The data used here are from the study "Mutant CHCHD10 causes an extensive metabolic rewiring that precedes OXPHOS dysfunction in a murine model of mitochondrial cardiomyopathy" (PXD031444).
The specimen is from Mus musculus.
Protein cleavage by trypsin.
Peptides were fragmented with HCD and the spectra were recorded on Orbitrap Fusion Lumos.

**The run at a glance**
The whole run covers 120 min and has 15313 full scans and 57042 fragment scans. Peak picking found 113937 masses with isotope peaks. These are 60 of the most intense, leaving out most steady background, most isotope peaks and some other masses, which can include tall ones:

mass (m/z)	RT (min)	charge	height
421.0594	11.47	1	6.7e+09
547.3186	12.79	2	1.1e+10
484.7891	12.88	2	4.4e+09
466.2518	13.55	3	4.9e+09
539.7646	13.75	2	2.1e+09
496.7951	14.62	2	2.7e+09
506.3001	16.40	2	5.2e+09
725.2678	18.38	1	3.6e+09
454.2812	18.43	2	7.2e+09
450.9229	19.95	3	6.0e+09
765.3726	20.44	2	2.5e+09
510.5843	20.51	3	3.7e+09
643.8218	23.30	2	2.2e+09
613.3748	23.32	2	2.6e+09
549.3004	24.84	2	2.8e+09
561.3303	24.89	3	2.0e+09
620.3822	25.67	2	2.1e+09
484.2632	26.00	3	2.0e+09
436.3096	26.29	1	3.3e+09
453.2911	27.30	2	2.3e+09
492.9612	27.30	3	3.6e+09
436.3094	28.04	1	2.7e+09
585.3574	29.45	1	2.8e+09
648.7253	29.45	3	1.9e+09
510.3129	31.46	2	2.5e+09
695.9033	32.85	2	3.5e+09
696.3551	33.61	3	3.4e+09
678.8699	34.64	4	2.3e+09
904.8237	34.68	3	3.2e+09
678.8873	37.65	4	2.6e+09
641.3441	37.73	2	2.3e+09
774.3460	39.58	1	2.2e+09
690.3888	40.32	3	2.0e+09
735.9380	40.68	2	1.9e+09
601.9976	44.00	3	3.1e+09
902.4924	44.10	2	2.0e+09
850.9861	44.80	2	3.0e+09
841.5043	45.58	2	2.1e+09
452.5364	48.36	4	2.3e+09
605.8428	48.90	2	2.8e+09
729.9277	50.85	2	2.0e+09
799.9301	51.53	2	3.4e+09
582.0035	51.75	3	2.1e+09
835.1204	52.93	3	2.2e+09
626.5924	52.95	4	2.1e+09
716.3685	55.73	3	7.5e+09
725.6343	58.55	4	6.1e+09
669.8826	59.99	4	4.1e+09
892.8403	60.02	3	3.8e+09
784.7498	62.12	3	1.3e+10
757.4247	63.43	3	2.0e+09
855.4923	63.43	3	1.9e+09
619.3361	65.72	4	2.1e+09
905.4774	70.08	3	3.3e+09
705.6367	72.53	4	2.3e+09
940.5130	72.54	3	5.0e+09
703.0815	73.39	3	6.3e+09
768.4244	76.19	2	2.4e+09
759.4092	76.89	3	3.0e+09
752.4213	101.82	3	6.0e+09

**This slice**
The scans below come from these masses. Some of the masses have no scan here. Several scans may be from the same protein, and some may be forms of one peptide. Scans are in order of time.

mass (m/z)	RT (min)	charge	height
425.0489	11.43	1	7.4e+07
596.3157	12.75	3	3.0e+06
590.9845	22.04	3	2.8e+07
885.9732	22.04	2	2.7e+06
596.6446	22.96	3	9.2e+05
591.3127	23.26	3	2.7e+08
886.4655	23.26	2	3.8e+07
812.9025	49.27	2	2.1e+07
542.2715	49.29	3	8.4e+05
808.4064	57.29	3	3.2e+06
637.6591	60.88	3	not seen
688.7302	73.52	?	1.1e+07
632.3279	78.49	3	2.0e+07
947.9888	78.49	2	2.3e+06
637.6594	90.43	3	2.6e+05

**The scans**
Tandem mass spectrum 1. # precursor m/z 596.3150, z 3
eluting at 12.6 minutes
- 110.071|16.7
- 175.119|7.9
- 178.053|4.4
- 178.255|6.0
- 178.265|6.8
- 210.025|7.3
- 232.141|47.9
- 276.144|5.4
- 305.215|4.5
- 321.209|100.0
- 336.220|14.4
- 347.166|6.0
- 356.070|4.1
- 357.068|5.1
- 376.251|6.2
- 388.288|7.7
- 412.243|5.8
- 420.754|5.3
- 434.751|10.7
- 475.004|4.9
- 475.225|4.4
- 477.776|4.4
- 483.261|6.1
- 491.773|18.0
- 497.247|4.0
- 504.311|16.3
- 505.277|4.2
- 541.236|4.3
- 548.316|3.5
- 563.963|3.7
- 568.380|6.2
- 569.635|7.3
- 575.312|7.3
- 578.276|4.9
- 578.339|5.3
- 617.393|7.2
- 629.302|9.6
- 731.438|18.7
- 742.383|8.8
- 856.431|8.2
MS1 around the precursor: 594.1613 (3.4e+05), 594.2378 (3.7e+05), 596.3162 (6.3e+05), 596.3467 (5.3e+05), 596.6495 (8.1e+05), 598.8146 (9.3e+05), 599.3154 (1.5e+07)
Peptide: [TMTpro]-AQINHNIAM[Oxidation]QNGR
Match confidence: 99%
Also possible: -
Labelled peaks:
- 110.071: immonium H
- 175.119: y1
- 232.141: y2
- 305.215: tag ion
- 376.251: b1
- 434.751: b5²⁺
- 483.261: b6-NH3²⁺
- 491.773: b6²⁺
- 504.311: b2
- 548.316: b7²⁺
- 617.393: b3
- 731.438: b4

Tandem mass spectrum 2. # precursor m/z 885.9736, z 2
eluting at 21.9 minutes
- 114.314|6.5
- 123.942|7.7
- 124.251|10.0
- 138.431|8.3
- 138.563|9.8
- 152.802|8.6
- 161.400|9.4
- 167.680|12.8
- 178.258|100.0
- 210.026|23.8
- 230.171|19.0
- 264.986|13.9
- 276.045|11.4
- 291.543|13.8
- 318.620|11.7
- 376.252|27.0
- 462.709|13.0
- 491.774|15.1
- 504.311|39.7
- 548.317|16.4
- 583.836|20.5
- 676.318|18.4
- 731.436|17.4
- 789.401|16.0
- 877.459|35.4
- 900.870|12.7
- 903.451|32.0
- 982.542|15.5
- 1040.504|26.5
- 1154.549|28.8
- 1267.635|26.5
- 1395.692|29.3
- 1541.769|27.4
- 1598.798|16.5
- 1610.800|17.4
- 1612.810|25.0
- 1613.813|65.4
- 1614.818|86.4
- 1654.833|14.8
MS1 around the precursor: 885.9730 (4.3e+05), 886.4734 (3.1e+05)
Compared with scan 1, this peptide measures about 15.99 Da lighter. Recurring here: that scan's b1, b2, b4, b6²⁺ and b7²⁺.
Peptide: [TMTpro]-AQINHNIAMQNGR
Match confidence: 99%
Also possible: -
Labelled peaks:
- 376.252: b1
- 491.774: b6²⁺
- 504.311: b2
- 548.317: b7²⁺
- 583.836: b8²⁺
- 676.318: y6
- 731.436: b4
- 789.401: y7
- 877.459: parent-NH3²⁺
- 903.451: y8
- 982.542: b6
- 1040.504: y9
- 1154.549: y10
- 1267.635: y11
- 1395.692: y12

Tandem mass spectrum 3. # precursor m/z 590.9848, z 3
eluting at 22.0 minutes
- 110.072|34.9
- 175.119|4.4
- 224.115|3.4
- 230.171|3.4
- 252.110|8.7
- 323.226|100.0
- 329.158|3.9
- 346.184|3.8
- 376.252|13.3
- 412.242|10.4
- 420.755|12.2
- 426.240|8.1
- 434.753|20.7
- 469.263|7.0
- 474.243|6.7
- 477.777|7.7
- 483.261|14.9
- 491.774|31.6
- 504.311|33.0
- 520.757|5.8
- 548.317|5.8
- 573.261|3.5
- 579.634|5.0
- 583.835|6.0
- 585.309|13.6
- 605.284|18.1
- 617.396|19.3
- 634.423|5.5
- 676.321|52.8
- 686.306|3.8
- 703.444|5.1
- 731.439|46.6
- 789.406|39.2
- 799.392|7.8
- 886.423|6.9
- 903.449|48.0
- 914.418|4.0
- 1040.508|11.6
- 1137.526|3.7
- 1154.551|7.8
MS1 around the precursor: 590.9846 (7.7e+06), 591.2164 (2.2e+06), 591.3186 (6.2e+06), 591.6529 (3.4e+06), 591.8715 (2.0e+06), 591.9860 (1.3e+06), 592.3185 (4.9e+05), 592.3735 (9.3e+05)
The same neutral mass as scan 2, at another charge and at about the same time. Shared peaks include that scan's b6²⁺, b7²⁺, b8²⁺, y6, y7, y8, y9 and y10.
Peptide: [TMTpro]-AQINHNIAMQNGR
Match confidence: 99%
Also possible: -
Labelled peaks:
- 110.072: immonium H
- 175.119: y1
- 224.115: internal-NH-CO
- 252.110: internal-NH
- 329.158: y3-NH3
- 346.184: y3
- 376.252: b1
- 426.240: b5-NH3²⁺
- 434.753: b5²⁺
- 474.243: y4
- 483.261: b6-NH3²⁺
- 491.774: b6²⁺
- 504.311: b2
- 520.757: y9²⁺
- 548.317: b7²⁺
- 583.835: b8²⁺
- 585.309: parent-NH3³⁺
- 605.284: y5
- 617.396: b3
- 676.321: y6
- 703.444: a4
- 731.439: b4
- 789.406: y7
- 886.423: y8-NH3
- 903.449: y8
- 1040.508: y9
- 1137.526: y10-NH3
- 1154.551: y10

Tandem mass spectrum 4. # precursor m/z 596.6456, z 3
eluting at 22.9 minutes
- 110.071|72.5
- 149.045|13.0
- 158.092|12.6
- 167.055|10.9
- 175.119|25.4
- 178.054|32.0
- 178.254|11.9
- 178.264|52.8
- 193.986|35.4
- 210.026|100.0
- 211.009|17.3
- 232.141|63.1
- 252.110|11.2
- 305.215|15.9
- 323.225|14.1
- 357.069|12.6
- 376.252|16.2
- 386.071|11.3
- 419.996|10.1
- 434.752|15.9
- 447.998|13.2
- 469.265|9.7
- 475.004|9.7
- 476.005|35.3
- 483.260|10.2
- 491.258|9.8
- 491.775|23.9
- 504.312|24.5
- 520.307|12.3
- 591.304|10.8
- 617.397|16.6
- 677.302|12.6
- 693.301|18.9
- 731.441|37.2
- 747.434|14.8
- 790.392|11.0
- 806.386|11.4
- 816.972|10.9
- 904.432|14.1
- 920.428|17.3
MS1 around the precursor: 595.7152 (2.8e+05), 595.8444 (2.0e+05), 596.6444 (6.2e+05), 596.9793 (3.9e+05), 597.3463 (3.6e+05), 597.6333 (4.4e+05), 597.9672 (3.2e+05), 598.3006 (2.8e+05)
Against scan 1, the neutral mass is about 0.99 Da heavier. Shared peaks include that scan's b1, b2, b3, b4, b5²⁺, b6²⁺, y1 and y2.
Peptide: [TMTpro]-AQINHNIAM[Oxidation]QN[Deamidated]GR
Match confidence: 98%
Also possible: -
Labelled peaks:
- 110.071: immonium H
- 158.092: y1-NH3
- 175.119: y1
- 232.141: y2
- 252.110: internal-NH
- 305.215: tag ion
- 376.252: b1
- 434.752: b5²⁺
- 483.260: b6-NH3²⁺
- 491.775: b6²⁺
- 504.312: b2
- 617.397: b3
- 693.301: y6
- 731.441: b4
- 806.386: y7
- 920.428: y8

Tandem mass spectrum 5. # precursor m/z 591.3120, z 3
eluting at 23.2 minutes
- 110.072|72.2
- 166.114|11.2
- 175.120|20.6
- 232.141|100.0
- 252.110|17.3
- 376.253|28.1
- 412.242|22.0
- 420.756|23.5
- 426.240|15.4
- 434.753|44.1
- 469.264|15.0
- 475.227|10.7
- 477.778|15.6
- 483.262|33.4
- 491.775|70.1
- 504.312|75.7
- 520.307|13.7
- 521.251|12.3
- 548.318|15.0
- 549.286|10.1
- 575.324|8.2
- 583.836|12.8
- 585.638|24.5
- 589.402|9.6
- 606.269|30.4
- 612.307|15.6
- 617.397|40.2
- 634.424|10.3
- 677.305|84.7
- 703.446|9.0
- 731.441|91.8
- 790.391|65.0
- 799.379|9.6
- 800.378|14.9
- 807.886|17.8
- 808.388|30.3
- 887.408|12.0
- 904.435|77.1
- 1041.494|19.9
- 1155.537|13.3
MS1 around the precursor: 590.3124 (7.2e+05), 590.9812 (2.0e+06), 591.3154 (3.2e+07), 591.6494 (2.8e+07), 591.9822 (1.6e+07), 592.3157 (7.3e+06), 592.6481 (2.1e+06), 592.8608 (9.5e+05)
Against scan 2, this peptide measures about 0.98 Da heavier. Shared peaks include that scan's b1, b2, b4, b6²⁺, b7²⁺ and b8²⁺. Shifted by that mass: that scan's y6 to 677.305, y7 to 790.391, y8 to 904.435, y9 to 1041.494, y10 to 1155.537.
Peptide: [TMTpro]-AQINHNIAMQN[Deamidated]GR
Match confidence: 98%
Also possible: -
Labelled peaks:
- 110.072: immonium H
- 175.120: y1
- 232.141: y2
- 252.110: internal-NH
- 376.253: b1
- 426.240: b5-NH3²⁺
- 434.753: b5²⁺
- 475.227: y4
- 483.262: b6-NH3²⁺
- 491.775: b6²⁺
- 504.312: b2
- 521.251: y9²⁺
- 548.318: b7²⁺
- 575.324: b8-NH3²⁺
- 583.836: b8²⁺
- 585.638: parent-NH3³⁺
- 589.402: a3
- 606.269: y5
- 617.397: b3
- 677.305: y6
- 703.446: a4
- 731.441: b4
- 790.391: y7
- 887.408: y8-NH3
- 904.435: y8
- 1041.494: y9
- 1155.537: y10

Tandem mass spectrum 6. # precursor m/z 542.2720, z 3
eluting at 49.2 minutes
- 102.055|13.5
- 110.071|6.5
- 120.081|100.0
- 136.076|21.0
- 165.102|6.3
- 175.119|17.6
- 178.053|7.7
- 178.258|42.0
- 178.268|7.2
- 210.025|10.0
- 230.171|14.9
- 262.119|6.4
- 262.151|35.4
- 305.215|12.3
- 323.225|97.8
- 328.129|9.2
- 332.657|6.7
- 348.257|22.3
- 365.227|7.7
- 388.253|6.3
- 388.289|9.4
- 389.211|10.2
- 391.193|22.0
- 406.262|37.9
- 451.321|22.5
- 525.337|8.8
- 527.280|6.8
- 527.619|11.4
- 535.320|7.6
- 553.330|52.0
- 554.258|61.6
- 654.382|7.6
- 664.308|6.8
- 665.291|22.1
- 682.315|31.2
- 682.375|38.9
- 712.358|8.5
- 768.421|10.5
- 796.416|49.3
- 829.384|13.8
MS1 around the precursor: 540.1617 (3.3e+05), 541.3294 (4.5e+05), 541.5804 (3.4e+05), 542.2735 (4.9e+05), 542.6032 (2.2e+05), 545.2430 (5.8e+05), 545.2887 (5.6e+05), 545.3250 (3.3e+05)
Peptide: [TMTpro]-TFENFQYESR
Match confidence: 99%
Also possible: -
Labelled peaks:
- 102.055: immonium E
- 120.081: immonium F
- 136.076: immonium Y
- 175.119: y1
- 262.119: internal-NF
- 262.151: y2
- 305.215: tag ion
- 332.657: y5-H2O²⁺
- 391.193: y3
- 406.262: b1
- 525.337: a2
- 535.320: b2-H2O
- 553.330: b2
- 554.258: y4
- 654.382: a3
- 664.308: y5-H2O
- 665.291: y5-NH3
- 682.315: y5
- 682.375: b3
- 768.421: a4
- 796.416: b4
- 829.384: y6

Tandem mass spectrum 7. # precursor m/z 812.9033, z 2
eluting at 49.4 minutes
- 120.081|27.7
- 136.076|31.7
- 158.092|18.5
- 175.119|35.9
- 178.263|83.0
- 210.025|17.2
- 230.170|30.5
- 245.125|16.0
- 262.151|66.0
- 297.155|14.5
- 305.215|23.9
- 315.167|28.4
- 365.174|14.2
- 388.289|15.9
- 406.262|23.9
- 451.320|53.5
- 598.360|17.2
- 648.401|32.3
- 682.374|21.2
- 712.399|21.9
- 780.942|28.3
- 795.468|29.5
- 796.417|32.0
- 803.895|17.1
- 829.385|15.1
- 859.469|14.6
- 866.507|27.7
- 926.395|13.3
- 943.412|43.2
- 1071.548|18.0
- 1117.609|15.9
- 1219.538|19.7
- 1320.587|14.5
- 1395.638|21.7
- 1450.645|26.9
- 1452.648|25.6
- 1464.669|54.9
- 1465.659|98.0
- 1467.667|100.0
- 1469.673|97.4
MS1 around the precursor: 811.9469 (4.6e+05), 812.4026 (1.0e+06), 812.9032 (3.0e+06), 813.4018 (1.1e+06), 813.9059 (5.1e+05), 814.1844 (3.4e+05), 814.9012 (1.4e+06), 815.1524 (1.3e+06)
The same neutral mass as scan 6, in a different charge state and at about the same time. The peaks in common include that scan's b1, b3, b4, y1, y2 and y6.
Peptide: [TMTpro]-TFENFQYESR
Match confidence: 99%
Also possible: -
Labelled peaks:
- 120.081: immonium F
- 136.076: immonium Y
- 158.092: y1-NH3
- 175.119: y1
- 245.125: y2-NH3
- 262.151: y2
- 305.215: tag ion
- 406.262: b1
- 682.374: b3
- 796.417: b4
- 803.895: parent-H2O²⁺
- 829.385: y6
- 926.395: y7-NH3
- 1071.548: b6
- 1219.538: y9

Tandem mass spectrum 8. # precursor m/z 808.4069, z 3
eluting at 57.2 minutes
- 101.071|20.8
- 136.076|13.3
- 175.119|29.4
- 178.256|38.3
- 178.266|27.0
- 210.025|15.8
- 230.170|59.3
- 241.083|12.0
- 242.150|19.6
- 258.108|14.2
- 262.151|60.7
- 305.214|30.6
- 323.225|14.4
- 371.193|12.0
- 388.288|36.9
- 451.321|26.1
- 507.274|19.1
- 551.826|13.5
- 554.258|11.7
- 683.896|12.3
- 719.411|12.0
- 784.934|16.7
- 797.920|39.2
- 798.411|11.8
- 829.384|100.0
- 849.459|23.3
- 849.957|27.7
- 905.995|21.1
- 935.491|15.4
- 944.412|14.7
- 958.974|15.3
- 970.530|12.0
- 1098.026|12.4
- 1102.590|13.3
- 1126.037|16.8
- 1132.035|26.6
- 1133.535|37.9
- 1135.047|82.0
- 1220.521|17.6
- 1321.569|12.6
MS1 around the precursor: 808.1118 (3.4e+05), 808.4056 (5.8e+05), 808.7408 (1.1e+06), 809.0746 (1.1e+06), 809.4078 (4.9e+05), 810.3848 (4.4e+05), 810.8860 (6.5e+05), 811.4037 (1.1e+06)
Compared with scan 6, the neutral mass is about 798.40 Da heavier. The peaks in common include that scan's y1, y2, y4 and y6.
Peptide: [TMTpro]-SDK[TMTpro]YTFEN[Deamidated]FQYESR
Match confidence: 99%
Also possible: -
Labelled peaks:
- 101.071: immonium Q
- 136.076: immonium Y
- 175.119: y1
- 262.151: y2
- 305.214: tag ion
- 507.274: b2
- 551.826: b4²⁺
- 554.258: y4
- 797.920: b8²⁺
- 829.384: y6
- 944.412: y7
- 958.974: y12²⁺
- 1220.521: y9
- 1321.569: y10

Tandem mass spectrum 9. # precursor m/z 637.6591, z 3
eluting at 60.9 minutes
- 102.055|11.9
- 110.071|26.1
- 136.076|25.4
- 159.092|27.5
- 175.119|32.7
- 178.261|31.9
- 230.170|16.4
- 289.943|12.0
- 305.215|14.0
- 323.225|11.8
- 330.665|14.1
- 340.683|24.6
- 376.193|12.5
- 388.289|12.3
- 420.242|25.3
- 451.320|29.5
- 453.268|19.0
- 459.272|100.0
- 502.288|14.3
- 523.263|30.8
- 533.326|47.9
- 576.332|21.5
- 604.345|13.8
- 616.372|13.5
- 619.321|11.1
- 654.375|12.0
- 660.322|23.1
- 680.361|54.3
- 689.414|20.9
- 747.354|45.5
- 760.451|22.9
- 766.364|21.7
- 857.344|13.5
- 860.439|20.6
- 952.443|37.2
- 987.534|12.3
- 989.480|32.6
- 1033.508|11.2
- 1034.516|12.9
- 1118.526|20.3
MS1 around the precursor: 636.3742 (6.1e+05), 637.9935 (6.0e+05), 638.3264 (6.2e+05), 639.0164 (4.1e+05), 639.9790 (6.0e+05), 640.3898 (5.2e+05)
Peptide: [TMTpro]-DIM[Oxidation]IEELSHFSNR
Match confidence: 99%
Also possible: -
Labelled peaks:
- 102.055: immonium E
- 110.071: immonium H
- 175.119: y1
- 305.215: tag ion
- 330.665: y5²⁺
- 376.193: y3
- 420.242: b1
- 523.263: y4
- 533.326: b2
- 660.322: y5
- 680.361: b3
- 747.354: y6
- 860.439: y7
- 987.534: b6-CH4SO
- 989.480: y8
- 1118.526: y9

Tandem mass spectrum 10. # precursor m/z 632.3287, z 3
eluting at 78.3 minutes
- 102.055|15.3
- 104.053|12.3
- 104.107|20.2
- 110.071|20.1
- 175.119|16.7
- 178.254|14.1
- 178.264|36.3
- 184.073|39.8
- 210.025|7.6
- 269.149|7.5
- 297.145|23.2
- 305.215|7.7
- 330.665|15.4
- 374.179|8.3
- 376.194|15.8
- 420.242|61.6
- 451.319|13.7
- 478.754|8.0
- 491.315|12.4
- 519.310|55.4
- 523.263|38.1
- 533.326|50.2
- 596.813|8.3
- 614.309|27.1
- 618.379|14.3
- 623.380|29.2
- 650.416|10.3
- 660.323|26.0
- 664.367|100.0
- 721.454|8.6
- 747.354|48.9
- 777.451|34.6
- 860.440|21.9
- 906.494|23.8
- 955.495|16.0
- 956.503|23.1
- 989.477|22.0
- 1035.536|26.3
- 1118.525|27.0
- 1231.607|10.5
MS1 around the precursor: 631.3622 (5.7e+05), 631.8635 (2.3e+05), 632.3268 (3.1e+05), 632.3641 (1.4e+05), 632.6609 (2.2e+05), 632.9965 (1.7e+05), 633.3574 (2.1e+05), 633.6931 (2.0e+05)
Relative to scan 9, this peptide measures about 15.99 Da lighter. Shared peaks include that scan's y3, y4, y5, y5²⁺, y6, y7, y8 and y9. Moved by the same mass: that scan's b3 to 664.367.
Peptide: [TMTpro]-DIMIEELSHFSNR
Match confidence: 99%
Also possible: -
Labelled peaks:
- 102.055: immonium E
- 104.053: immonium M
- 110.071: immonium H
- 175.119: y1
- 305.215: tag ion
- 330.665: y5²⁺
- 374.179: y6²⁺
- 376.194: y3
- 420.242: b1
- 523.263: y4
- 533.326: b2
- 660.323: y5
- 664.367: b3
- 747.354: y6
- 777.451: b4
- 860.440: y7
- 906.494: b5
- 989.477: y8
- 1035.536: b6
- 1118.525: y9
- 1231.607: y10

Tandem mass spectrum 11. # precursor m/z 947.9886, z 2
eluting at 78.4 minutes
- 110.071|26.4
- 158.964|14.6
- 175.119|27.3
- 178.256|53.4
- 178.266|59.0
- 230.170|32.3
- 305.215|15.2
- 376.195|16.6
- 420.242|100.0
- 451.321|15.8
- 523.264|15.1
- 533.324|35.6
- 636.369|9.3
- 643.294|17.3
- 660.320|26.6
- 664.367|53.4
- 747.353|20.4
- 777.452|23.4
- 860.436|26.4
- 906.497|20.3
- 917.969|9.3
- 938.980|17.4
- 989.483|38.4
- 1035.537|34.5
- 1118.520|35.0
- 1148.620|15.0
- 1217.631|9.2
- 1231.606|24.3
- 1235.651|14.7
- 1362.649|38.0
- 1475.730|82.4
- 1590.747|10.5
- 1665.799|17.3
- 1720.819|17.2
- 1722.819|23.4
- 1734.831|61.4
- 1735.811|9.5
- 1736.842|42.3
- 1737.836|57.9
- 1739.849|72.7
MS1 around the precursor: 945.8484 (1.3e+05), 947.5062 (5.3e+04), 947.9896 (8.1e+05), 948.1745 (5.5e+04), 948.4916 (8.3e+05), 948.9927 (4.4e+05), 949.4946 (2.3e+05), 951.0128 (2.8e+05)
Same neutral mass as scan 10, in a different charge state and at about the same time. Recurring here: scan 10's y3, y4, y5, y6, y7, y8, y9 and y10.
Peptide: [TMTpro]-DIMIEELSHFSNR
Match confidence: 99%
Also possible: -
Labelled peaks:
- 110.071: immonium H
- 175.119: y1
- 305.215: tag ion
- 376.195: y3
- 420.242: b1
- 523.264: y4
- 533.324: b2
- 636.369: a3
- 643.294: y5-NH3
- 660.320: y5
- 664.367: b3
- 747.353: y6
- 777.452: b4
- 860.436: y7
- 906.497: b5
- 938.980: parent-H2O²⁺
- 989.483: y8
- 1035.537: b6
- 1118.520: y9
- 1148.620: b7
- 1217.631: b8-H2O
- 1231.606: y10
- 1235.651: b8
- 1362.649: y11
- 1475.730: y12

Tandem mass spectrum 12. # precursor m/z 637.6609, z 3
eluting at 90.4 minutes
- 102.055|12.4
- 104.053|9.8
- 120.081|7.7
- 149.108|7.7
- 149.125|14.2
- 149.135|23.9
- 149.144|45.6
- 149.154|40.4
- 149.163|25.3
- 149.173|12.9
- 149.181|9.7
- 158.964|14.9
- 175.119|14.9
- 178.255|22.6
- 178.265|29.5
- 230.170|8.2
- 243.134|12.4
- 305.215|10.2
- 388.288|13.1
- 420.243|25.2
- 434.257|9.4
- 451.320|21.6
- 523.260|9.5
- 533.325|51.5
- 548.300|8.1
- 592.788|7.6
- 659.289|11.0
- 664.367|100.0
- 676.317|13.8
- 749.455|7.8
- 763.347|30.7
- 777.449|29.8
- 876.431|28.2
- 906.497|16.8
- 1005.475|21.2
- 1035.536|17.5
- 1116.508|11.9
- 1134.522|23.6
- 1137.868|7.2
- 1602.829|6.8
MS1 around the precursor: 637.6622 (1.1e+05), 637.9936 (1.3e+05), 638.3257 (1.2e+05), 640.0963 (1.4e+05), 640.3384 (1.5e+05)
The same precursor as scan 9, but 30 min later. A modification may sit on another residue here, which would move the fragments between the two sites. Shared peaks include scan 9's b1, b2, y1 and y4.
Peptide: [TMTpro]-DIMIEELSH[Oxidation]FSNR
Match confidence: 90%
Also possible: -
Labelled peaks:
- 102.055: immonium E
- 104.053: immonium M
- 120.081: immonium F
- 175.119: y1
- 243.134: internal-IE
- 305.215: tag ion
- 420.243: b1
- 523.260: y4
- 533.325: b2
- 659.289: y5-NH3
- 664.367: b3
- 676.317: y5
- 749.455: a4
- 763.347: y6
- 777.449: b4
- 876.431: y7
- 906.497: b5
- 1005.475: y8
- 1035.536: b6
- 1116.508: y9-H2O
- 1134.522: y9

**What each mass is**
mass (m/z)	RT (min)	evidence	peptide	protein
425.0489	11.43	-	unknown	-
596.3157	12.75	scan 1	[TMTpro]-AQINHNIAM[Oxidation]QNGR	Myoz2
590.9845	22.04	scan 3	[TMTpro]-AQINHNIAMQNGR	Myoz2
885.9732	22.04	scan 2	[TMTpro]-AQINHNIAMQNGR	Myoz2
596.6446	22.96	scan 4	[TMTpro]-AQINHNIAM[Oxidation]QN[Deamidated]GR	Myoz2
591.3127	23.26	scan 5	[TMTpro]-AQINHNIAMQN[Deamidated]GR	Myoz2
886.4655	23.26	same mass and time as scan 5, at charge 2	[TMTpro]-AQINHNIAMQN[Deamidated]GR	Myoz2
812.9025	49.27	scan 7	[TMTpro]-TFENFQYESR	Myoz2
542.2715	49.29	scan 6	[TMTpro]-TFENFQYESR	Myoz2
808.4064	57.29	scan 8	[TMTpro]-SDK[TMTpro]YTFEN[Deamidated]FQYESR	Myoz2
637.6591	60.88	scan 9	[TMTpro]-DIM[Oxidation]IEELSHFSNR	Myoz2
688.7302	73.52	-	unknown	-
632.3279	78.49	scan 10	[TMTpro]-DIMIEELSHFSNR	Myoz2
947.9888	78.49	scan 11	[TMTpro]-DIMIEELSHFSNR	Myoz2
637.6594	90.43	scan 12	[TMTpro]-DIMIEELSH[Oxidation]FSNR	Myoz2

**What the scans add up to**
- Scans 1, 2, 3, 4, 5, 6, 7, 8, 9, 10, 11 and 12: 4 peptides of Myozenin-2 (Myoz2, Q9JJW5). These scans cover residues 41-53 and 65-91 of its 264 residues.